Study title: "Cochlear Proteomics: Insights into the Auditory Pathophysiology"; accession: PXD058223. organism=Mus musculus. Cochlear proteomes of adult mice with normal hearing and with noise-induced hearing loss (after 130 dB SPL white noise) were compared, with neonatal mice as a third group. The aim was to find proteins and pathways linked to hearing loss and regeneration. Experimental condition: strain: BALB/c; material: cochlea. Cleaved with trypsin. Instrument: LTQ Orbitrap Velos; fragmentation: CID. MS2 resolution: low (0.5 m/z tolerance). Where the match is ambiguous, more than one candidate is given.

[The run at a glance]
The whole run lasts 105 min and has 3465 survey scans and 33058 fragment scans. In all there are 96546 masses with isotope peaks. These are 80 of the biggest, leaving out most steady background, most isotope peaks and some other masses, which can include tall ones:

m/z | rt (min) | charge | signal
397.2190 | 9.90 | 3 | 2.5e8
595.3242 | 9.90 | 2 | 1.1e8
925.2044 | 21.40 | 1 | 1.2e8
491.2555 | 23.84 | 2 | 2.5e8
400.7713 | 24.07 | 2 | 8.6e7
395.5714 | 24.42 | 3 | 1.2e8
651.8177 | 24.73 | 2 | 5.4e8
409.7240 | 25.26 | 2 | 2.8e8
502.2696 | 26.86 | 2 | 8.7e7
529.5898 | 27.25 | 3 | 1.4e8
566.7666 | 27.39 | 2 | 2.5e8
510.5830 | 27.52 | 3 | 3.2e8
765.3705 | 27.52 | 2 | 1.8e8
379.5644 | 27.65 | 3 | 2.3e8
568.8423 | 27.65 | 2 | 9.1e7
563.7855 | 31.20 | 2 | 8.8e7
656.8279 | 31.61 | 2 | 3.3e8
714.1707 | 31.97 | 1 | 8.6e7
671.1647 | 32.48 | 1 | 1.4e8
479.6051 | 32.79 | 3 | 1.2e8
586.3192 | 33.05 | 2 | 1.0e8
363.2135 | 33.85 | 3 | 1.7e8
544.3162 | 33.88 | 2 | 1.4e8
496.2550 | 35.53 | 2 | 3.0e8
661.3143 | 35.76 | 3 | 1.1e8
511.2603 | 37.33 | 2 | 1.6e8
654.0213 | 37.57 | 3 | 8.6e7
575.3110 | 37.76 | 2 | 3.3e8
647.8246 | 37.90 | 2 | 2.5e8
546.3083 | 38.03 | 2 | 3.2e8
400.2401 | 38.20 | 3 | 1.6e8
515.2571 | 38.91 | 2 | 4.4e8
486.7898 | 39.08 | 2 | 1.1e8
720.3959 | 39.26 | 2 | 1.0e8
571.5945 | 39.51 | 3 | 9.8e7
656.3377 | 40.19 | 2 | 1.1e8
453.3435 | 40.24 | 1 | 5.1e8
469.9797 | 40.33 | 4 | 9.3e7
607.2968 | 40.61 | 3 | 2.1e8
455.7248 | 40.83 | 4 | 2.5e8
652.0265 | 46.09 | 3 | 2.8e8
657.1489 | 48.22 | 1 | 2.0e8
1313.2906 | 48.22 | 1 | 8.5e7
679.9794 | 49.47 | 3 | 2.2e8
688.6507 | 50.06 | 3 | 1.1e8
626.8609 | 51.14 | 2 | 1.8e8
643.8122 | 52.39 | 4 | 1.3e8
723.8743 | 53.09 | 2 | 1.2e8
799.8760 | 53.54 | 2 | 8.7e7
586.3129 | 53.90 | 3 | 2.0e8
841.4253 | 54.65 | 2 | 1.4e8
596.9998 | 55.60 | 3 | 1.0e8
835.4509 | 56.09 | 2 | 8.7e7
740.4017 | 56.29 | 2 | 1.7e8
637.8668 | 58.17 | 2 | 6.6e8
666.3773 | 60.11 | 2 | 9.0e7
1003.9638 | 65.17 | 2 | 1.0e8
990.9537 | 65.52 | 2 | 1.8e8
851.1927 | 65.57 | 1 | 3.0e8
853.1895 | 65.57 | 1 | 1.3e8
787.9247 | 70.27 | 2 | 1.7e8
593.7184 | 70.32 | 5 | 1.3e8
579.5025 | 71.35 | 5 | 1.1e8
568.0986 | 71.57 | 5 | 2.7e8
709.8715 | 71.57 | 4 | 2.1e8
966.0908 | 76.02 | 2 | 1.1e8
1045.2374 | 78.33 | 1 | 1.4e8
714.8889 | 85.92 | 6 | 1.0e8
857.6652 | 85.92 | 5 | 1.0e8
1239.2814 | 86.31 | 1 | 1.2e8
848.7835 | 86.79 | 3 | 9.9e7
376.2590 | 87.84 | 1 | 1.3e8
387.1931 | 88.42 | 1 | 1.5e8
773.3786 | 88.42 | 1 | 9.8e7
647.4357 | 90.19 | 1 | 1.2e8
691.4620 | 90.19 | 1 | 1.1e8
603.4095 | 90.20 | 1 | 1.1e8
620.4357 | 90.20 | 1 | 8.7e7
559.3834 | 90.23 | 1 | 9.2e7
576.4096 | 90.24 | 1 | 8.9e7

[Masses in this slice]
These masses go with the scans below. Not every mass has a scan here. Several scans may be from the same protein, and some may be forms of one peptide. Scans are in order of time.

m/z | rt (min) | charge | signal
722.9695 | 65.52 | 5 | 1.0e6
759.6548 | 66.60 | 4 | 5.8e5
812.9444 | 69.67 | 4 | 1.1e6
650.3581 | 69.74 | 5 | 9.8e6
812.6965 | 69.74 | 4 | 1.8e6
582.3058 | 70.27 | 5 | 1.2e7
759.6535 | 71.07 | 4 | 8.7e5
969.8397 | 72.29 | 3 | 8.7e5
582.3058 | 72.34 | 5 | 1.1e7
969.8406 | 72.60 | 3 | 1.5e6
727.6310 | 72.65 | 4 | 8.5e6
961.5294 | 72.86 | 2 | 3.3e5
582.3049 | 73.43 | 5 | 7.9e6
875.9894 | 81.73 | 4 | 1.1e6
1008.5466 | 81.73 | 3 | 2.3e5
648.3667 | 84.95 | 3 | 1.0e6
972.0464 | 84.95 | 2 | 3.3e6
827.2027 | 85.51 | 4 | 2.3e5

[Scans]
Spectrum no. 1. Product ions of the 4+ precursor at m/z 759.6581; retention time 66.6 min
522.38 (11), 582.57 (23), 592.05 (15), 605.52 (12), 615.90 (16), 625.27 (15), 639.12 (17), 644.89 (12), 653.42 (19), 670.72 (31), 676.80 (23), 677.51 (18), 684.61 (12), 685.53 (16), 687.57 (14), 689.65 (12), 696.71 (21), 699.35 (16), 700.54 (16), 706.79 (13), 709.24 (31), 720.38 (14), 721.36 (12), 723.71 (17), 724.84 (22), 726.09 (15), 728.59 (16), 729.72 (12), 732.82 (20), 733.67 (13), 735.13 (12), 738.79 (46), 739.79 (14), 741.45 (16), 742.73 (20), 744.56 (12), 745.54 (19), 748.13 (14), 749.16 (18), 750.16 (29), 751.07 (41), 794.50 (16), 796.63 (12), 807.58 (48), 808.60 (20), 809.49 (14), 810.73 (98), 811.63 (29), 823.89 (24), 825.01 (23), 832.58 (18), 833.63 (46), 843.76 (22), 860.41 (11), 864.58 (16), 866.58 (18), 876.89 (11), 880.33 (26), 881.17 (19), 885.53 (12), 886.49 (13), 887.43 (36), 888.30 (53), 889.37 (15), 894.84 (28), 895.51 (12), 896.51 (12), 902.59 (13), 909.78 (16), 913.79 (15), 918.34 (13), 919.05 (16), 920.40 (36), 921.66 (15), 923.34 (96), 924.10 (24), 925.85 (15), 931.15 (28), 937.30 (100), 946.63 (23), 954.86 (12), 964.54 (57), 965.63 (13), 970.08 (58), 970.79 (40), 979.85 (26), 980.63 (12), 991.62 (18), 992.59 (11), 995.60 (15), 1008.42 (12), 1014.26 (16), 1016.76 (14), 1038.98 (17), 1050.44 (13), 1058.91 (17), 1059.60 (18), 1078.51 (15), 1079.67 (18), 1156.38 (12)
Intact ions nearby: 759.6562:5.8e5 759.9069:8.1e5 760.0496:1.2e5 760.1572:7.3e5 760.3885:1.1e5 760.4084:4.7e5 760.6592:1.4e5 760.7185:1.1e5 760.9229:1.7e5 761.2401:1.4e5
Possible sequences:
#1 (+57.02)-KIADALASAAGHLDDLPGALSALSDLHAHK - less likely
#2 KIAD(+57.02)ALASAAGHLDDLPGALSALSDLHAHK - less likely
#3 KIADALASAAGH(+57.02)LDDLPGALSALSDLHAHK - less likely
These differ only in where the modification sits.
From: a variant or close relative of Hemoglobin subunit alpha (Hba, P01942), if the peptide is right
Fragment matches for the first candidate:
ion	m/z
y6	720.38
y7	807.58
y8	920.40
y9	991.62
y10	1078.51
y18(2+)	937.30
y19(3+)	670.72
b16(2+)	810.73
b18(2+)	887.43
b19(2+)	923.34
y7 M+1	808.60
y9 M+1	992.59

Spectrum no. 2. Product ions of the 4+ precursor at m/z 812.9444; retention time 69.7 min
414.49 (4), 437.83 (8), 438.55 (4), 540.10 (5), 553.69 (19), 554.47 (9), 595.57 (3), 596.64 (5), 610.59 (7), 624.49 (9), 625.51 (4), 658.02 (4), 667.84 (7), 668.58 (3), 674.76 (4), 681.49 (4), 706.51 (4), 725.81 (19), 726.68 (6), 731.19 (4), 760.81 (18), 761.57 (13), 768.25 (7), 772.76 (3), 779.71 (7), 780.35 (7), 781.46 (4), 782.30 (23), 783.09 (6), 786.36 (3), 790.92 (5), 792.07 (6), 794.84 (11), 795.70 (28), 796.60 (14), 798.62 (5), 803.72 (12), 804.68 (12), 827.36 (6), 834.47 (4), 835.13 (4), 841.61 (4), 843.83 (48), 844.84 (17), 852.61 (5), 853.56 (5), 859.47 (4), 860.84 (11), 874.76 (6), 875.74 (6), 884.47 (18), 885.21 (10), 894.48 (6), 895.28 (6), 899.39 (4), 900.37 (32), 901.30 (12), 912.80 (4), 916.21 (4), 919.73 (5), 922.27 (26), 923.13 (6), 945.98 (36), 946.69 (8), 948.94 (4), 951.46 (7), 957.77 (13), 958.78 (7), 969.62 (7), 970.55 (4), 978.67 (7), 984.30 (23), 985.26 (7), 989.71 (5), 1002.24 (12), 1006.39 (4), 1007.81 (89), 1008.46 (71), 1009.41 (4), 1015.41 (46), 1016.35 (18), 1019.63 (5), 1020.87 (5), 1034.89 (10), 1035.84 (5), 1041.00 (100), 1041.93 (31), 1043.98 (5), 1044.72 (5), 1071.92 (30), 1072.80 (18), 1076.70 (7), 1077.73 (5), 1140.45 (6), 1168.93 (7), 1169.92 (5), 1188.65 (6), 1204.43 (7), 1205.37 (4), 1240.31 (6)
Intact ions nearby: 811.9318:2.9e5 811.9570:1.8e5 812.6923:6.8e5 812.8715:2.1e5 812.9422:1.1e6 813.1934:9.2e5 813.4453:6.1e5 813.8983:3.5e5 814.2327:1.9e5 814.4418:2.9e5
Possible sequences:
#1 KIADALASAAGHLDDLPGALSALSDLHAHKLR as its M+1 isotope - almost certain
From: a variant or close relative of Hemoglobin subunit alpha (Hba, P01942)
Fragment matches:
ion	m/z
y5	624.49
y8	989.71
y9	1076.70
y16(2+)	843.83
y17(2+)	900.37
y18(2+)	957.77
y19(2+)	1015.41
y20(2+)	1071.92
y21(3+)	760.81
y31(3+)	1041.00
b9	841.61
b11	969.62
b15(2+)	725.81
b16(2+)	782.30
a10	884.47
y5 M+1	625.51
b11 M+1	970.55
y9 M+1	1077.73

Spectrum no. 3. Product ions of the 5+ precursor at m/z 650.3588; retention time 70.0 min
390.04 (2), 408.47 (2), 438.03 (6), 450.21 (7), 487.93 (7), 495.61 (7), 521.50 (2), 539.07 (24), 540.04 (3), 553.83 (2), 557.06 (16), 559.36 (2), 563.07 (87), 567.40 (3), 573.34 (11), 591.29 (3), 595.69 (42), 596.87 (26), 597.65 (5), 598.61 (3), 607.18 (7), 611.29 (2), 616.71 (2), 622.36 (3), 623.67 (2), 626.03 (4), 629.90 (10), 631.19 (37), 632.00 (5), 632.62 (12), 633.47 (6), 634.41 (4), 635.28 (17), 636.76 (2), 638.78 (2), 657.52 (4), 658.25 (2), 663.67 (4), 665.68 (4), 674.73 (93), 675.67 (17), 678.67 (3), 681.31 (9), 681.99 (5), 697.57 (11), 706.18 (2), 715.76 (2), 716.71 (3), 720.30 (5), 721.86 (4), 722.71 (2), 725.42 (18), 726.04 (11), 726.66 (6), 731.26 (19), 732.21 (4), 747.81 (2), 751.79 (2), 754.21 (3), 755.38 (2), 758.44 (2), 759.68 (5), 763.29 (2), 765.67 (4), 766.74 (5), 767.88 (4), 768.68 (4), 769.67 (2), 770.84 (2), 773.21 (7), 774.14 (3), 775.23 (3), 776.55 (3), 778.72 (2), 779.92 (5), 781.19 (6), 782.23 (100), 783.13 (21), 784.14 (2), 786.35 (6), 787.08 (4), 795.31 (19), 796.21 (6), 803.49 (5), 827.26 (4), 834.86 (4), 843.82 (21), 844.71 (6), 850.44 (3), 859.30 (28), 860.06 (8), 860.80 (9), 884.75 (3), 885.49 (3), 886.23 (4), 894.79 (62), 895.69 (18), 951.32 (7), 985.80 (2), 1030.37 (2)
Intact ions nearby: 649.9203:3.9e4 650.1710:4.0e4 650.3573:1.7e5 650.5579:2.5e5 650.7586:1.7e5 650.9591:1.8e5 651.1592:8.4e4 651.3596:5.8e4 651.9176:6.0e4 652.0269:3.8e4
Possible sequences:
#1 KIADALASAAGHLDDLPGALSALSDLHAHKLR - highly likely
From: a variant or close relative of Hemoglobin subunit alpha (Hba, P01942)
Fragment matches:
ion	m/z
y9(2+)	539.07
y10(2+)	595.69
y11(2+)	631.19
y12(2+)	674.73
y13(2+)	731.26
y16(2+)	843.82
y16(3+)	563.07
b15(2+)	725.42
b16(2+)	782.23
b18(2+)	859.30
b18(3+)	573.34
b19(2+)	894.79

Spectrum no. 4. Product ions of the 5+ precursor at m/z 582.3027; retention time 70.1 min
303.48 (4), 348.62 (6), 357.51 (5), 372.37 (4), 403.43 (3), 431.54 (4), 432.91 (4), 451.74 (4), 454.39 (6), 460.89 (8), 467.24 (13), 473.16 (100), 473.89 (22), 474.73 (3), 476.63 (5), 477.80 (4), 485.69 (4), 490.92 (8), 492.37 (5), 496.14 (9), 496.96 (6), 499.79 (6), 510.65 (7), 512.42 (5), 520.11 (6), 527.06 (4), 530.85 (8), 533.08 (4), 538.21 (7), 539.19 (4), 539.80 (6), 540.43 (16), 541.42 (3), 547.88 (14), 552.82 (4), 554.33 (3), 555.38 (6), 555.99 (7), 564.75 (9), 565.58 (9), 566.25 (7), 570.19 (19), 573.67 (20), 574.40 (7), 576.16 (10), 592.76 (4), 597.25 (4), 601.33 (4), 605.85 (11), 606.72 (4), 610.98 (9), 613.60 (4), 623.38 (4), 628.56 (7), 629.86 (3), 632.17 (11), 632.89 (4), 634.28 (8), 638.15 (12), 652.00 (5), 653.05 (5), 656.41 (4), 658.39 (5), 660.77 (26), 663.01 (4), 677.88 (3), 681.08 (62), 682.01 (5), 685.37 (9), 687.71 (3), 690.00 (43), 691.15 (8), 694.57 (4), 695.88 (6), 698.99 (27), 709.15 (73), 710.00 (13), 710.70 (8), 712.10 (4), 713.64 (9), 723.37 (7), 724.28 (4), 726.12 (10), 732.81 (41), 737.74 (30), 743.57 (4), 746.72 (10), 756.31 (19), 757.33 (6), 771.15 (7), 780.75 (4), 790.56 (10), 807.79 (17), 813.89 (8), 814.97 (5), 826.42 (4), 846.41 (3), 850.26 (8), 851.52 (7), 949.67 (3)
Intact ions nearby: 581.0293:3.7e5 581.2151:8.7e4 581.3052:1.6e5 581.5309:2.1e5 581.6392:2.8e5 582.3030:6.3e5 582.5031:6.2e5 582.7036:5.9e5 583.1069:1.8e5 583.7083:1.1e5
Possible sequences:
#1 IADALASAAGHLDD(+57.02)LPGALSALSDLHAHK - less likely
#2 IADALASAAGH(+57.02)LDDLPGALSALSDLHAHK - less likely
#3 IADALASAAGHLD(+57.02)DLPGALSALSDLHAHK - less likely
These differ only in where the modification sits.
From: a variant or close relative of Hemoglobin subunit alpha (Hba, P01942), if the peptide is right
Fragment matches for the first candidate:
ion	m/z
y8(2+)	460.89
y14(2+)	709.15
y14(3+)	473.16
y21(3+)	732.81
b6	555.38
b15(2+)	746.72
b14-H2O(2+)	681.08
a8	685.37
b14(2+) or y19(3+)	690.00

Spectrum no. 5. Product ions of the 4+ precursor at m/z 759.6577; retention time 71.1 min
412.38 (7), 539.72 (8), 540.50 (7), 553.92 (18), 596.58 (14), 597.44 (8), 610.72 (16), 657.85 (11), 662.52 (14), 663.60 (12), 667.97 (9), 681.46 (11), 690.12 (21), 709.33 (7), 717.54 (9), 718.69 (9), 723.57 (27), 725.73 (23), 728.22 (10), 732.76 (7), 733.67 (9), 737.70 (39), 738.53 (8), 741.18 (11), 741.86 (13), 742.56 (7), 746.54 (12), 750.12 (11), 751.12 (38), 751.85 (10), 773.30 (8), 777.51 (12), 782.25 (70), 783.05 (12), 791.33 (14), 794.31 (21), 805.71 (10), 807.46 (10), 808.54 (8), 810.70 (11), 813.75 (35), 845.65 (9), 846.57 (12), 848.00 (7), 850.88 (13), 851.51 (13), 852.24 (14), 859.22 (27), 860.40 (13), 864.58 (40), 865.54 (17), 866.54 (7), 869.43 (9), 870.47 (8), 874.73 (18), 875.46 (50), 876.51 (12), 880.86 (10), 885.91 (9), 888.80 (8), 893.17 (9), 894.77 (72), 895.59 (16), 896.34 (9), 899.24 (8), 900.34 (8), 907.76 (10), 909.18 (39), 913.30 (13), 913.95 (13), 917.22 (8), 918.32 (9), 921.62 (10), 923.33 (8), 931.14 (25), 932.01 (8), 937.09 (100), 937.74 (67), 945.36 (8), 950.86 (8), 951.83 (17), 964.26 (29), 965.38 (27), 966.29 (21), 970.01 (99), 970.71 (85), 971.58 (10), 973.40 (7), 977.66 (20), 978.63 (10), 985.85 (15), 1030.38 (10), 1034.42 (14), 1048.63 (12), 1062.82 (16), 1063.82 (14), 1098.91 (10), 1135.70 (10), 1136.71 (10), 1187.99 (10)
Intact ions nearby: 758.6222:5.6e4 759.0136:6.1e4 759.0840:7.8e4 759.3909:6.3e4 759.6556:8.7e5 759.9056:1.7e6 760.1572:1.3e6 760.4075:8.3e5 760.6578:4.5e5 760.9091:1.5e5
Possible sequences:
#1 KIADALASAAGHLDDLPGALSALSDLHAH(+57.02)K - about even
#2 KIADALASAAGHLDDLPGALSALSDLH(+57.02)AHK - less likely
These differ only in where the modification sits.
From: a variant or close relative of Hemoglobin subunit alpha (Hba, P01942), if the peptide is right
Fragment matches for the first candidate:
ion	m/z
y3	412.38
y5	662.52
y6	777.51
y7	864.58
y8	977.66
y9	1048.63
y10	1135.70
y14(2+)	737.70
y15(2+)	794.31
y16(2+)	851.51
y17(2+)	909.18
y19(2+)	1034.42
y20(2+)	1062.82
y21(3+)	732.76
y29(3+)	970.01
b15(2+)	725.73
b16(2+)	782.25
b18(2+)	859.22
b19(2+)	894.77
b22(2+)	1030.38
b25(2+)	1187.99
a8	742.56
y7 M+1	865.54
y8 M+1	978.63

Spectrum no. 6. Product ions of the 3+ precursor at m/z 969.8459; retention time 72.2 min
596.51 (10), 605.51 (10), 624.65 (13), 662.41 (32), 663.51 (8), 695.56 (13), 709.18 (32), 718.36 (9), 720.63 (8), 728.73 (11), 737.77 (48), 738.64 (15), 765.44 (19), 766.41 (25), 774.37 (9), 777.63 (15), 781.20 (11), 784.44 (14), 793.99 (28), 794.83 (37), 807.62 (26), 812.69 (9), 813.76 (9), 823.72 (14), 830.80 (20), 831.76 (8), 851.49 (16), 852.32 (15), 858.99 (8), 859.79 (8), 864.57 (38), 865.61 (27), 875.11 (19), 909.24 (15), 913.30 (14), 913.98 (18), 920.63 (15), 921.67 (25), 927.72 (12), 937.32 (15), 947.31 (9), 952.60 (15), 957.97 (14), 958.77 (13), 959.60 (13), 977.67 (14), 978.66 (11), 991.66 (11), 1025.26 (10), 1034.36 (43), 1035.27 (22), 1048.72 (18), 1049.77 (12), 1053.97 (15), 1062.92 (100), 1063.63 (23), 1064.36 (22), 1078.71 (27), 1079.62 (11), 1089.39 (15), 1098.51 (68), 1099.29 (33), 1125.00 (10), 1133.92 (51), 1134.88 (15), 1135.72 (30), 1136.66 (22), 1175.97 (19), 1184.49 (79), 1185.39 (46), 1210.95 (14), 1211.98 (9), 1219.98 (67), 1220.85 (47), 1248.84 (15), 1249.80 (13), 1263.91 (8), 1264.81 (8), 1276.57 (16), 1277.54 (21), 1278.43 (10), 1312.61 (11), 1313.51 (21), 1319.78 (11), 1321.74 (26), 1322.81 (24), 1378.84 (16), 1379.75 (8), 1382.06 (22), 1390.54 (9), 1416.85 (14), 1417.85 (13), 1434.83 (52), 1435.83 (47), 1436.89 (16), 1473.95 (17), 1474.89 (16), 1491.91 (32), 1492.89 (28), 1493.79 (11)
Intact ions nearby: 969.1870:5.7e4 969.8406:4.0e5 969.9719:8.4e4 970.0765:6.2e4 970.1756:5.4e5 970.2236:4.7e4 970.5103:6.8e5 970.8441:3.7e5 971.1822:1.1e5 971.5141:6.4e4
Possible sequences:
#1 IADALASAAGHLDDLPGALSALSDLH(+57.02)AHK - about even
#2 IADALASAAGHLDDLPGALSALSDLHAH(+57.02)K - less likely
#3 IADALASAAGHLDDLPGALSALSD(+57.02)LHAHK - less likely
These differ only in where the modification sits.
From: a variant or close relative of Hemoglobin subunit alpha (Hba, P01942), if the peptide is right
Fragment matches for the first candidate:
ion	m/z
y5	662.41
y6	777.63
y7	864.57
y8	977.67
y9	1048.72
y10	1135.72
y11	1248.84
y12	1319.78
y14	1473.95
y14(2+)	737.77
y15(2+)	793.99
y17(2+)	909.24
y19(2+)	1034.36
y20(2+)	1062.92
y21(2+)	1098.51
y22(2+)	1133.92
b9	784.44
b14	1321.74
b15	1434.83
b17(2+)	794.83
b18(2+)	830.80
b15-H2O	1416.85
y20(3+) or b15-H2O(2+)	709.18
b16(2+) or b9-H2O	766.41
y5 M+1	663.51
y9 M+1	1049.77
y10 M+1	1136.66
y11 M+1	1249.80
b14 M+1	1322.81
b15-H2O M+1	1417.85
b15 M+1	1435.83
y14 M+1	1474.89

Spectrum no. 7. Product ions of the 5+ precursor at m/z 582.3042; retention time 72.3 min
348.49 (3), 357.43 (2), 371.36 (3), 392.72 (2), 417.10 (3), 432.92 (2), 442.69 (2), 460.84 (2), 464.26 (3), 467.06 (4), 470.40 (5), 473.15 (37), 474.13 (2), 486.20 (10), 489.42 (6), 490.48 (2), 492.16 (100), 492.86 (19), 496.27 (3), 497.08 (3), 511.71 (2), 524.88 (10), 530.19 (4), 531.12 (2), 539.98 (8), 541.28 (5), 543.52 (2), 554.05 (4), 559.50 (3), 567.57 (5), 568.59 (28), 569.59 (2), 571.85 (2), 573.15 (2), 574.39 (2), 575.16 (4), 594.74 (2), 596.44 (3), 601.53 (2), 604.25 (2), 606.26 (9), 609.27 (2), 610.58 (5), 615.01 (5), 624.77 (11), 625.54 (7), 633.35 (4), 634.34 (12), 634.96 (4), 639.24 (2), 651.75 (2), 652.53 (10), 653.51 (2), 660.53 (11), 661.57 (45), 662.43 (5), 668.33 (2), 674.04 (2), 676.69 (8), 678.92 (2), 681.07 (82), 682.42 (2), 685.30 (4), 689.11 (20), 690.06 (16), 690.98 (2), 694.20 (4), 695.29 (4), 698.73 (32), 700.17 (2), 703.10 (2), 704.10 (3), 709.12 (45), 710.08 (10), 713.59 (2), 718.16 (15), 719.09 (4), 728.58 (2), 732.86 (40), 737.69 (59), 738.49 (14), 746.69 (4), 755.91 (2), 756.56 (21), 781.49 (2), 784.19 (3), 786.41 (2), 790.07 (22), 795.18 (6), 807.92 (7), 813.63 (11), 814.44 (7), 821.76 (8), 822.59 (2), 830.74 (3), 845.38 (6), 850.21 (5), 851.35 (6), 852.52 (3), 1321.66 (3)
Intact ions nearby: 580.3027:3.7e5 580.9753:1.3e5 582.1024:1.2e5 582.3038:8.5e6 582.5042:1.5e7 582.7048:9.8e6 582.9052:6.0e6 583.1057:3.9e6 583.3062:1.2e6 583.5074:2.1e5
Possible sequences:
#1 IADALASAAGHLDDLPGALSALSDLH(+57.02)AHK - less likely
#2 IADALASAAGHLDDLPGALSALSDLHAH(+57.02)K - less likely
#3 IADALASAAGHLDDLPGALSALSD(+57.02)LHAHK - less likely
These differ only in where the modification sits.
From: a variant or close relative of Hemoglobin subunit alpha (Hba, P01942), if the peptide is right
Fragment matches for the first candidate:
ion	m/z
y9(2+)	524.88
y10(2+)	568.59
y11(2+)	624.77
y12(2+)	660.53
y13(2+)	689.11
y14(2+)	737.69
y14(3+)	492.16
y21(3+)	732.86
b14	1321.66
b14(2+)	661.57
b15(2+)	718.16
b14-H2O(2+)	652.53
y20(3+) or b15-H2O(2+)	709.12

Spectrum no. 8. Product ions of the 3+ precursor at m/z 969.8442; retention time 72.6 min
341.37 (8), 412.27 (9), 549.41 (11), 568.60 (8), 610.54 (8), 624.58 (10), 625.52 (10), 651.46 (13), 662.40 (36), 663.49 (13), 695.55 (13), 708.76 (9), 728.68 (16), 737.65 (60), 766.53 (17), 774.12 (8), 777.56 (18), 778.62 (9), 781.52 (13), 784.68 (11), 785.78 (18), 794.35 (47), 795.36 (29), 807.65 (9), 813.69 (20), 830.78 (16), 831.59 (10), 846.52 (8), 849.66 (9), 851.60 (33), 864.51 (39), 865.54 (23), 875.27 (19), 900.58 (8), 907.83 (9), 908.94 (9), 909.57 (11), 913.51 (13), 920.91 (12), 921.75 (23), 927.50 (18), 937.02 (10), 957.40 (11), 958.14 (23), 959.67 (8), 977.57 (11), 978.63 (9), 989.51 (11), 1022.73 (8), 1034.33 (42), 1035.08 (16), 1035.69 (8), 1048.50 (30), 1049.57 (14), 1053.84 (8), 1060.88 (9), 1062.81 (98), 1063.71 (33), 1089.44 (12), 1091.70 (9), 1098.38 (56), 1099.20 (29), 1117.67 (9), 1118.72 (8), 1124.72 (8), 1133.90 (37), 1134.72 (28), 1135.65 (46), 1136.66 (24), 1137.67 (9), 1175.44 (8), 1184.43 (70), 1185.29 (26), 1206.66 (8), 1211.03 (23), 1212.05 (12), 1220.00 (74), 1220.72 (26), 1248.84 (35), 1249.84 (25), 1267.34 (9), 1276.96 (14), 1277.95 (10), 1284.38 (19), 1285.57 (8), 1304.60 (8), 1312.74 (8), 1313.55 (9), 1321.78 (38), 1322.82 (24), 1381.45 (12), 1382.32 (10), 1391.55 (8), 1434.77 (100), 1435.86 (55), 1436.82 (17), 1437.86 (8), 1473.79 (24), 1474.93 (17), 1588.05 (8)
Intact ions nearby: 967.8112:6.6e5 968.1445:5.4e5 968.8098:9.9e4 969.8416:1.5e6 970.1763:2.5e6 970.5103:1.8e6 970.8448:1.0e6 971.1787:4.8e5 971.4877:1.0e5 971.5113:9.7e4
Possible sequences:
#1 IADALASAAGHLDDLPGALSALSDLHAH(+57.02)K - about even
#2 IADALASAAGHLDDLPGALSALSDLH(+57.02)AHK - less likely
These differ only in where the modification sits.
From: a variant or close relative of Hemoglobin subunit alpha (Hba, P01942)
Fragment matches for the first candidate:
ion	m/z
y2	341.37
y3	412.27
y4	549.41
y5	662.40
y6	777.56
y7	864.51
y8	977.57
y9	1048.50
y10	1135.65
y14	1473.79
y14(2+)	737.65
y15(2+)	794.35
y16(2+)	851.60
y19(2+)	1034.33
y20(2+)	1062.81
y21(2+)	1098.38
y22(2+)	1133.90
y26(2+)	1304.60
b12	1091.70
b13	1206.66
b14	1321.78
b15	1434.77
b18(2+)	830.78
b22(2+)	1022.73
b27(2+)	1284.38
b28(2+)	1381.45
y10-H2O	1117.67
b16(2+) or b9-H2O	766.53
b26(2+) or y11	1248.84
y5 M+1	663.49
y6 M+1	778.62
y7 M+1	865.54
y9 M+1	1049.57
y10 M+1	1136.66
b14 M+1	1322.82
b15 M+1	1435.86
y14 M+1	1474.93

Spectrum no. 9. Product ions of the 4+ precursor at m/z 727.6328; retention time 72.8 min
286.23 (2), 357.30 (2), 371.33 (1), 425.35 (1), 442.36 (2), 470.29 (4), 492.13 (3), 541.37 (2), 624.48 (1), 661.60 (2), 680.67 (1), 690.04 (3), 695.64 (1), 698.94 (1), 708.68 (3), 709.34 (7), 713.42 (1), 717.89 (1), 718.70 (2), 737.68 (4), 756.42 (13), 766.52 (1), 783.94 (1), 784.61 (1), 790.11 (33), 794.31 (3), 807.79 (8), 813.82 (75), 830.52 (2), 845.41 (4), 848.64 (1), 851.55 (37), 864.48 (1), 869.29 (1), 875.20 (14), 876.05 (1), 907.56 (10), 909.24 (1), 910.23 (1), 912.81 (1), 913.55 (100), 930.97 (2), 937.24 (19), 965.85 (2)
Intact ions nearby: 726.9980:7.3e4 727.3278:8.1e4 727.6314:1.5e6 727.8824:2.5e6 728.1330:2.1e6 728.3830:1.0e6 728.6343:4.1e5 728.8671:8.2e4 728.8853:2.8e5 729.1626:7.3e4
Possible sequences:
#1 IADALASAAGHLDDLPGALSALSDLH(+57.02)AHK - less likely
#2 IADALASAAGHLDDLPGALSALSDLHAH(+57.02)K - less likely
#3 IADALASAAGHLDDLPGALSALSD(+57.02)LHAHK - less likely
These differ only in where the modification sits.
From: a variant or close relative of Hemoglobin subunit alpha (Hba, P01942), if the peptide is right
Fragment matches for the first candidate:
ion	m/z
y14(2+)	737.68
y14(3+)	492.13
y15(2+)	794.31
y16(2+)	851.55
y19(3+)	690.04
b14(2+)	661.60
a9 or y22(3+)	756.42

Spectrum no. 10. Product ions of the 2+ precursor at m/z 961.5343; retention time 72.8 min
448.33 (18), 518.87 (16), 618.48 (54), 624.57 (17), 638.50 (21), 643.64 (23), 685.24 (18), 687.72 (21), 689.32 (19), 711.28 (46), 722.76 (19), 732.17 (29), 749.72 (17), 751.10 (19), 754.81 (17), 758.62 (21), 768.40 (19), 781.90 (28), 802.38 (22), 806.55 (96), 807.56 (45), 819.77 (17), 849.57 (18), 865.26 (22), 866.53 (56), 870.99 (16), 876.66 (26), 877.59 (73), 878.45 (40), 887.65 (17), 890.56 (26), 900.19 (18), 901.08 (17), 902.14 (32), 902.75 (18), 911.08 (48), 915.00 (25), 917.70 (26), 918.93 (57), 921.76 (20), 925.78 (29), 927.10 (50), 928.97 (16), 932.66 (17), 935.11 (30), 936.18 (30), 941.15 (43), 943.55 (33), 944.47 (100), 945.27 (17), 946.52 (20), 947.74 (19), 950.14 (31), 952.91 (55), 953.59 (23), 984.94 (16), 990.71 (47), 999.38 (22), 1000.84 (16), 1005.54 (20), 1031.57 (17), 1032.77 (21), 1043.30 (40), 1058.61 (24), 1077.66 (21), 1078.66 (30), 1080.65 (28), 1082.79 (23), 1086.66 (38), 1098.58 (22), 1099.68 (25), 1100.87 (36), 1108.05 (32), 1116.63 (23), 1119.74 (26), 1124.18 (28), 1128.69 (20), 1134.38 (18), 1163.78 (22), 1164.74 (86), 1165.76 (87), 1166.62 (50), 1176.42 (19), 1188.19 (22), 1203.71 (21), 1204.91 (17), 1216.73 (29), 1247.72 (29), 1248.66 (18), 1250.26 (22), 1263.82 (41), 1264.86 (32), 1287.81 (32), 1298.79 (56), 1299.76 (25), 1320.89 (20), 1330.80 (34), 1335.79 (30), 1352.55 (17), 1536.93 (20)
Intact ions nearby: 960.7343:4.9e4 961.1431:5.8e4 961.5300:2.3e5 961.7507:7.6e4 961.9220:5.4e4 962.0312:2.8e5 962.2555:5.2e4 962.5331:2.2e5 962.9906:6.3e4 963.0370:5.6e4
Possible sequences:
#1 ATTLSNAVSSLASTGLSLTK - highly likely
From: Phosphatidylinositol-binding clathrin assembly protein (Picalm, Q7M6Y3)
Fragment matches:
ion	m/z
y4	448.33
y6	618.48
y8	806.55
y9	877.59
y10	990.71
y11	1077.66
y12	1164.74
y13	1263.82
b8	758.62
b10	932.66
b12	1116.63
b13	1203.71
b12-H2O	1098.58
b12-NH3	1099.68
p-H2O(2+)	952.91
y8 M+1	807.56
y9 M+1	878.45
y13 M+1	1264.86

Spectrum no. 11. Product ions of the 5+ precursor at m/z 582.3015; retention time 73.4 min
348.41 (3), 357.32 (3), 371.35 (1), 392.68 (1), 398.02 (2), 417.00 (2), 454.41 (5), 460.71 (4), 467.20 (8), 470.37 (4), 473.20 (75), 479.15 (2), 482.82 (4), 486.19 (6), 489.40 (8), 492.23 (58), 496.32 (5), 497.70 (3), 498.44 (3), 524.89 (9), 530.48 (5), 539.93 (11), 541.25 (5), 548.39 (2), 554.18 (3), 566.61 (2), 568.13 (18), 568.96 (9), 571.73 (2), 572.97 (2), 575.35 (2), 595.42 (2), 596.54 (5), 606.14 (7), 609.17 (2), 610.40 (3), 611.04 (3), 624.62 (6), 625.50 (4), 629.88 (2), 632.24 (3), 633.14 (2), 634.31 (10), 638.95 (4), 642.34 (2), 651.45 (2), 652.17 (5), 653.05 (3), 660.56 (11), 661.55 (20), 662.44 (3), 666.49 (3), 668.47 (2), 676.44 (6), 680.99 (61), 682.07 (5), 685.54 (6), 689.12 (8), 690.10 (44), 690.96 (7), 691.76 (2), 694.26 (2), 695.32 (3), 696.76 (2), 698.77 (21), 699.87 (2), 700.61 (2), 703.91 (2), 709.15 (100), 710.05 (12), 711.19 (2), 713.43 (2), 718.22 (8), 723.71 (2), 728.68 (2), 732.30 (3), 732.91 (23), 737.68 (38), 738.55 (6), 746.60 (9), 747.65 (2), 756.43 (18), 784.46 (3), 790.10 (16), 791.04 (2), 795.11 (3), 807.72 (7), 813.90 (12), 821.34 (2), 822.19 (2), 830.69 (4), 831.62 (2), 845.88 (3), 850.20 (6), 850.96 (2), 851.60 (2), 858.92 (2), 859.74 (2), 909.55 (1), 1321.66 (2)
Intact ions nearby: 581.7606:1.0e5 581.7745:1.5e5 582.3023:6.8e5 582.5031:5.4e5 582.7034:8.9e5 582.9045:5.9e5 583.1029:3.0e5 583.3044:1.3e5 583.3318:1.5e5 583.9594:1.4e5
Possible sequences: no peptide assigned

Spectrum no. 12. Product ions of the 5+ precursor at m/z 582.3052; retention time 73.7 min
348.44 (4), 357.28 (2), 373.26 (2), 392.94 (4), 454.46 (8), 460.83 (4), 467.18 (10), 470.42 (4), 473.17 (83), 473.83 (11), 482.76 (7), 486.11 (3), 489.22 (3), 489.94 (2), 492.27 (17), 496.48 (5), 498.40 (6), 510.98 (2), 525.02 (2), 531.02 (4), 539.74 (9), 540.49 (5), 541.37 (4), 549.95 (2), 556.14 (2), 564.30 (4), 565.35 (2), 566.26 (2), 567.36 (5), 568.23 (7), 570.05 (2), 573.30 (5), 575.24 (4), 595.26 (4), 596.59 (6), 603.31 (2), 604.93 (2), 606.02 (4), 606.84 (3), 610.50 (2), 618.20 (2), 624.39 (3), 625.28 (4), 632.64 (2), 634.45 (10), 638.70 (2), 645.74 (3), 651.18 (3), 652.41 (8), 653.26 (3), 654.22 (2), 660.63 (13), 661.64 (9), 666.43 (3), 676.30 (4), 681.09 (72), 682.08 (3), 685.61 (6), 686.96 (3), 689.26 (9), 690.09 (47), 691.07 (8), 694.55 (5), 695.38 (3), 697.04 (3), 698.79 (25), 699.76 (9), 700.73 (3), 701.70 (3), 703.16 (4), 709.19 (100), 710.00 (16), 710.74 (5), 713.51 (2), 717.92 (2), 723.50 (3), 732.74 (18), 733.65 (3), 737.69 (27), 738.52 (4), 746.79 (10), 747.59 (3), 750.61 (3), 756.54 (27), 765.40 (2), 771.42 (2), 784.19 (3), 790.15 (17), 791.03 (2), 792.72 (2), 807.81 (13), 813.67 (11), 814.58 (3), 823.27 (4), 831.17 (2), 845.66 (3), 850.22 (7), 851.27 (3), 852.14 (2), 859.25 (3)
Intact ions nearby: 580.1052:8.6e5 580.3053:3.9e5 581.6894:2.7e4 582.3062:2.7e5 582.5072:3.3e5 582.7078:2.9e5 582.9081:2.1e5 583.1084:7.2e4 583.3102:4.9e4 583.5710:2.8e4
Possible sequences:
#1 IADALASAAGHLDD(+57.02)LPGALSALSDLHAHK - less likely
#2 IADALASAAGH(+57.02)LDDLPGALSALSDLHAHK - less likely
#3 IADALASAAGHLD(+57.02)DLPGALSALSDLHAHK - less likely
These differ only in where the modification sits.
From: a variant or close relative of Hemoglobin subunit alpha (Hba, P01942), if the peptide is right
Fragment matches for the first candidate:
ion	m/z
y4	492.27
y10(2+)	539.74
y13(2+)	660.63
y14(2+)	709.19
y14(3+)	473.17
y21(3+)	732.74
b15(2+)	746.79
b14-H2O(2+)	681.09
b14(2+) or y19(3+)	690.09

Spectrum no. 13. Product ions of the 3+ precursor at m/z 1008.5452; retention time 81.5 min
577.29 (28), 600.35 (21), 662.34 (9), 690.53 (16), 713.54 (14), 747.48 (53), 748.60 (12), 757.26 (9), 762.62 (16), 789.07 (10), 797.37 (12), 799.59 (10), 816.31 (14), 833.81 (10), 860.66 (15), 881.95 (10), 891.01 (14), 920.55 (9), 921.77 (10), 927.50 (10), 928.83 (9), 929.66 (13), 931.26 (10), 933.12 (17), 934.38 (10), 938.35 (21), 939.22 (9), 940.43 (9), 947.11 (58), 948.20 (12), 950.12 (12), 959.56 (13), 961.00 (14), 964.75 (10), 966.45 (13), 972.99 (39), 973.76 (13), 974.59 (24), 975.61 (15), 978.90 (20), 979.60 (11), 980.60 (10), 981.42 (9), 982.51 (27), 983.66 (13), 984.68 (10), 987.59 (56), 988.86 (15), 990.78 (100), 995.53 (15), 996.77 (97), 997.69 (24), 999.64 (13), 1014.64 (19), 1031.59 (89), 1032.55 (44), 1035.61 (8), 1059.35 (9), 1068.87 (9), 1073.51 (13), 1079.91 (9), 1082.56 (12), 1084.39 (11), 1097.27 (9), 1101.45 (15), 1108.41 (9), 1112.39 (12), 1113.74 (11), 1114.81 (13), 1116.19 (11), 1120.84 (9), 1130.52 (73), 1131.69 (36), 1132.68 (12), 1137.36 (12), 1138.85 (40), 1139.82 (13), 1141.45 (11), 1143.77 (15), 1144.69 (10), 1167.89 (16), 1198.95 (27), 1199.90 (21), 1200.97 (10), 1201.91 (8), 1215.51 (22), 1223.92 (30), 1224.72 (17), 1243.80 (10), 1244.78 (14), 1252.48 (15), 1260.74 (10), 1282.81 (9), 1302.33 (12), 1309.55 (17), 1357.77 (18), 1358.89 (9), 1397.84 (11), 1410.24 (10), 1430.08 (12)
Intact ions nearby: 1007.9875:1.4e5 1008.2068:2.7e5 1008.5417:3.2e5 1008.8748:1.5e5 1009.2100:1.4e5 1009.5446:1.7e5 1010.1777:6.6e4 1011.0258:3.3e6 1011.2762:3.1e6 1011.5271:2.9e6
Possible sequences:
#1 LPPNKLVSDDLDSSLAN(+0.98)LVGNLGIGNGTTK - about even
#2 LPPNKLVSDDLDSSLANLVGNLGIGNGTTK as its M+1 isotope - less likely
The 1 Da shift has two readings: isotope or deamidation.
From: Phosphatidylinositol-binding clathrin assembly protein (Picalm, Q7M6Y3), if the peptide is right
Fragment matches for the first candidate:
ion	m/z
y6	577.29
y8	747.48
y10	974.59
y11	1031.59
y12	1130.52
y20(2+)	972.99
b7	762.62
b17(2+)	891.01
b19(2+)	996.77
b21(2+)	1082.56
b22(2+)	1138.85
b23(2+)	1167.89
y13 or b25-H2O(2+)	1243.80
y8 M+1	748.60
y10 M+1	975.61
y11 M+1	1032.55

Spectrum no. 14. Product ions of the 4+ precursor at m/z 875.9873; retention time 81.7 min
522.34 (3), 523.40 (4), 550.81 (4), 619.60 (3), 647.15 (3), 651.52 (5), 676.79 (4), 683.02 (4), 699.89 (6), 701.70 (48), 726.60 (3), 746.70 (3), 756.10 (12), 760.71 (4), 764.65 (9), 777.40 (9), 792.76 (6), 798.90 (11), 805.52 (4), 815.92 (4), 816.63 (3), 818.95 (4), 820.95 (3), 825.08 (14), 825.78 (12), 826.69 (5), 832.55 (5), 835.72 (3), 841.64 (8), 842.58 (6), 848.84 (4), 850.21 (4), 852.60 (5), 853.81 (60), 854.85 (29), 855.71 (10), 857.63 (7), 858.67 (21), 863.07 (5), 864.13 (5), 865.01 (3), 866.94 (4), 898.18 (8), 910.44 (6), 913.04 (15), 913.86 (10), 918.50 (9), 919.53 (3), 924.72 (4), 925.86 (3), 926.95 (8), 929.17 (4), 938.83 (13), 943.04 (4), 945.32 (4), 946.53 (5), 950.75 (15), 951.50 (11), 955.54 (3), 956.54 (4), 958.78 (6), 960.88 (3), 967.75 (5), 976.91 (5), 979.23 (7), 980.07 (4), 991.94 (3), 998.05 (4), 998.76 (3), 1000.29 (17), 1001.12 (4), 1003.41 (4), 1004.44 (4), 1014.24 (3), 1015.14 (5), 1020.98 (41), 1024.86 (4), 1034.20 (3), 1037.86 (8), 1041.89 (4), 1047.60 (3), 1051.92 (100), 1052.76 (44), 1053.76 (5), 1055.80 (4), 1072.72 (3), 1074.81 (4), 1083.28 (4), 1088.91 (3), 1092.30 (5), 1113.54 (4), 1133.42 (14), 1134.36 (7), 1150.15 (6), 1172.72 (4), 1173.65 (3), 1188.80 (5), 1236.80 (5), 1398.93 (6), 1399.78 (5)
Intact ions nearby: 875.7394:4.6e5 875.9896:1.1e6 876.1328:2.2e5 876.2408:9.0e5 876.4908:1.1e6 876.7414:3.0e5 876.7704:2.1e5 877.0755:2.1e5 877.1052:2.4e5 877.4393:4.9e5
Possible sequences:
#1 LLDVPILLTEQYPEGLGPTVPELGAQ(+0.98)GIRPVSK - about even
#2 LLDVPILLTEQ(+0.98)YPEGLGPTVPELGAQGIRPVSK - less likely
#3 LLDVPILLTEQYPEGLGPTVPELGAQGIRPVSK as its M+1 isotope - less likely
From: Isoc2a protein (Isoc2a, B2RY90), if the peptide is right
Fragment matches for the first candidate:
ion	m/z
y9	956.54
y15(2+)	777.40
y16(2+)	825.78
y17(2+)	853.81
y21(2+)	1051.92
y21(3+)	701.70
y22(2+)	1133.42
y23(3+)	798.90
y29(3+)	1020.98
b6	651.52
b7	764.65
b12	1398.93
b16(2+)	898.18
b17(2+)	926.95
b12 M+1	1399.78

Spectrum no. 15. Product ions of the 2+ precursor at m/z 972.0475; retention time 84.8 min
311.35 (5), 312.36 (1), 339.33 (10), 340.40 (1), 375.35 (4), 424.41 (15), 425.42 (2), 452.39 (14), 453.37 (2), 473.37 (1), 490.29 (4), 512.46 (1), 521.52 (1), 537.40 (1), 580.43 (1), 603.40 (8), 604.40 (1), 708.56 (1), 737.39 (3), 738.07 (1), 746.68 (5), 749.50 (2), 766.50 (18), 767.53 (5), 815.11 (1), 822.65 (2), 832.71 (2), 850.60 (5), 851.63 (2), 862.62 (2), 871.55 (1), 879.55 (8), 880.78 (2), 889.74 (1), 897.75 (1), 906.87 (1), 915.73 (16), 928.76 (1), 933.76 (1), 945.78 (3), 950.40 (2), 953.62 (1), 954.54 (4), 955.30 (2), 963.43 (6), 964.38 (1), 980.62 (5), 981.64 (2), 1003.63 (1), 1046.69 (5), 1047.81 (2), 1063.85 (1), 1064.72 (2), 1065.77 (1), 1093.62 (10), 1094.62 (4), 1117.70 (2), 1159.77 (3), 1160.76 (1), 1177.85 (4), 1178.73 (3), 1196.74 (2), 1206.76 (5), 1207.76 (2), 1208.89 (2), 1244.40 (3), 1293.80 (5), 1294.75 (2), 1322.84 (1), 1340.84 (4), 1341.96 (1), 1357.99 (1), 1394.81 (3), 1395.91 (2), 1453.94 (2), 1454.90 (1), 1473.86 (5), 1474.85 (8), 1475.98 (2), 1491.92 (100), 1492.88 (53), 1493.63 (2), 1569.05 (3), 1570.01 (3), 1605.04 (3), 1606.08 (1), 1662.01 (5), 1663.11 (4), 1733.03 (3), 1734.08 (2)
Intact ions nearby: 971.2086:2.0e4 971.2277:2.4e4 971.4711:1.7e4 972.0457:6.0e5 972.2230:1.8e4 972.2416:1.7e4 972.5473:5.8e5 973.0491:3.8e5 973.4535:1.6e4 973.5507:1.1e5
Possible sequences:
#1 LPAGLPTSLLTLYLDNNK - almost certain
From: Lumican (Lum, P51885)
Fragment matches:
ion	m/z
y3	375.35
y4	490.29
y5	603.40
y6	766.50
y7	879.55
y8	980.62
y9	1093.62
y10	1206.76
y11	1293.80
y12	1394.81
y13	1491.92
y13(2+)	746.68
y14	1605.04
y15	1662.01
y16	1733.03
y17(2+)	915.73
b4	339.33
b5	452.39
b9	850.60
b11	1064.72
b12	1177.85
b13	1340.84
b14	1453.94
b15	1569.05
y13-H2O	1473.86
y13-NH3	1474.85
b10-H2O	945.78
b11-H2O	1046.69
b12-H2O	1159.77
a4	311.35
a5	424.41
b5 M+1	453.37
y5 M+1	604.40
y6 M+1	767.53
b9 M+1	851.63
y8 M+1	981.64
b11-H2O M+1	1047.81
b11 M+1	1065.77
y9 M+1	1094.62
b12-H2O M+1	1160.76
b12 M+1	1178.73
y10 M+1	1207.76
y11 M+1	1294.75
b13 M+1	1341.96
y12 M+1	1395.91
b14 M+1	1454.90
y13-NH3 M+1	1475.98
y13 M+1	1492.88
b15 M+1	1570.01
y14 M+1	1606.08
y15 M+1	1663.11
y16 M+1	1734.08

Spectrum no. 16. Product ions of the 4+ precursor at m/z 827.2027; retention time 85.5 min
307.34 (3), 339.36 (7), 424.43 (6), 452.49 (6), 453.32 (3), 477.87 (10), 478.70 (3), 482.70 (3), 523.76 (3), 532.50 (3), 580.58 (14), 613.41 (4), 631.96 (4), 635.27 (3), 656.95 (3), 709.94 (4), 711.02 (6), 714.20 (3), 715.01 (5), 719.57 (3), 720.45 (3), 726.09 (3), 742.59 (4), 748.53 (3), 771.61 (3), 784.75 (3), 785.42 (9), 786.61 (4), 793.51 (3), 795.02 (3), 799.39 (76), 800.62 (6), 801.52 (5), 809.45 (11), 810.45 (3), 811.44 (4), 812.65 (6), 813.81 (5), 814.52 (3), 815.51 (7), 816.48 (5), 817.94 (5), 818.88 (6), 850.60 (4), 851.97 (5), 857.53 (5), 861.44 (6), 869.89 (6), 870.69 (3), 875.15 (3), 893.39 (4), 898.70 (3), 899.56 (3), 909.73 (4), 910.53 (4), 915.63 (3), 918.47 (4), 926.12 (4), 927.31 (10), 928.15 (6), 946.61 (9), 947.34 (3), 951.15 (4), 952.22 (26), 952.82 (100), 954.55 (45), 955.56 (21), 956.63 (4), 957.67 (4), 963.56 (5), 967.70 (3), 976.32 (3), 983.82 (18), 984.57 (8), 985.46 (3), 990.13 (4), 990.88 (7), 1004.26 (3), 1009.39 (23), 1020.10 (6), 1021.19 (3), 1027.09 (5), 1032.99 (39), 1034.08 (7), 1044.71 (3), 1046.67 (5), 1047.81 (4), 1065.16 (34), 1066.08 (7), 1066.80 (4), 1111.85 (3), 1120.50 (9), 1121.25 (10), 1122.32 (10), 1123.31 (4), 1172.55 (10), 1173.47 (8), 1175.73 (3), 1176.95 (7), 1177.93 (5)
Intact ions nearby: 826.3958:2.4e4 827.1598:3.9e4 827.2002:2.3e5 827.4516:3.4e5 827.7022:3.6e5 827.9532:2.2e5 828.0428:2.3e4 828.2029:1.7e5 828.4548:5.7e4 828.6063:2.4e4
Possible sequences:
#1 LPAGLPTSLLTLYLDNNKISNIPDEYFKR - almost certain
From: Lumican (Lum, P51885)
Fragment matches:
ion	m/z
y4	613.41
y7	954.55
y7(2+)	477.87
y15(2+)	927.31
y16(2+)	983.82
y19(2+)	1172.55
y24(3+)	952.22
y27(3+)	1032.99
b9	850.60
b10	963.56
b15(2+)	785.42
b21(2+)	1120.50
y17(2+) or y28(3+)	1065.16
y7 M+1	955.56

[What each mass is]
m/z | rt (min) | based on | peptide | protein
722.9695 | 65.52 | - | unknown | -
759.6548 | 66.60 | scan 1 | (+57.02)-KIADALASAAGHLDDLPGALSALSDLHAHK (only a guess) | a variant or close relative of Hba, if the peptide is right
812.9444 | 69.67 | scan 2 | KIADALASAAGHLDDLPGALSALSDLHAHKLR as its M+1 isotope | a variant or close relative of Hba
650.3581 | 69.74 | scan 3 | KIADALASAAGHLDDLPGALSALSDLHAHKLR | a variant or close relative of Hba
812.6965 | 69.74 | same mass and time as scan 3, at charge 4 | KIADALASAAGHLDDLPGALSALSDLHAHKLR | a variant or close relative of Hba
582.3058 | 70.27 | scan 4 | IADALASAAGHLDD(+57.02)LPGALSALSDLHAHK (only a guess) | a variant or close relative of Hba, if the peptide is right
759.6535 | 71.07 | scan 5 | KIADALASAAGHLDDLPGALSALSDLHAH(+57.02)K (only a guess) | a variant or close relative of Hba, if the peptide is right
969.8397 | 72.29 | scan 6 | IADALASAAGHLDDLPGALSALSDLH(+57.02)AHK (only a guess) | a variant or close relative of Hba, if the peptide is right
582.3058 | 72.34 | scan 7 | IADALASAAGHLDDLPGALSALSDLH(+57.02)AHK (only a guess) | a variant or close relative of Hba, if the peptide is right
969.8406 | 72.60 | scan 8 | IADALASAAGHLDDLPGALSALSDLHAH(+57.02)K (site uncertain) | a variant or close relative of Hba
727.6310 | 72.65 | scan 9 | IADALASAAGHLDDLPGALSALSDLH(+57.02)AHK (only a guess) | a variant or close relative of Hba, if the peptide is right
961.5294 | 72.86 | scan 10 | ATTLSNAVSSLASTGLSLTK | Picalm
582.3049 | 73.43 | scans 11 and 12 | IADALASAAGHLDD(+57.02)LPGALSALSDLHAHK (only a guess) | a variant or close relative of Hba, if the peptide is right
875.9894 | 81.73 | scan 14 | LLDVPILLTEQYPEGLGPTVPELGAQ(+0.98)GIRPVSK (only a guess) | Isoc2a, if the peptide is right
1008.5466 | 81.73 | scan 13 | LPPNKLVSDDLDSSLAN(+0.98)LVGNLGIGNGTTK (only a guess) | Picalm, if the peptide is right
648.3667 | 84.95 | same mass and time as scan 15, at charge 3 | LPAGLPTSLLTLYLDNNK | Lum
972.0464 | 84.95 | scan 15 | LPAGLPTSLLTLYLDNNK | Lum
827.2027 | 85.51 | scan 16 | LPAGLPTSLLTLYLDNNKISNIPDEYFKR | Lum

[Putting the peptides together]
- Scans 2, 3 and 8: 2 peptides of Hemoglobin subunit alpha (Hba, P01942) or of its close relatives. Scans 1, 4, 5, 6, 7, 9 and 12 may belong here too.
- Scans 15 and 16: 2 peptides of Lumican (Lum, P51885). These scans cover residues 199-227 of its 338 residues.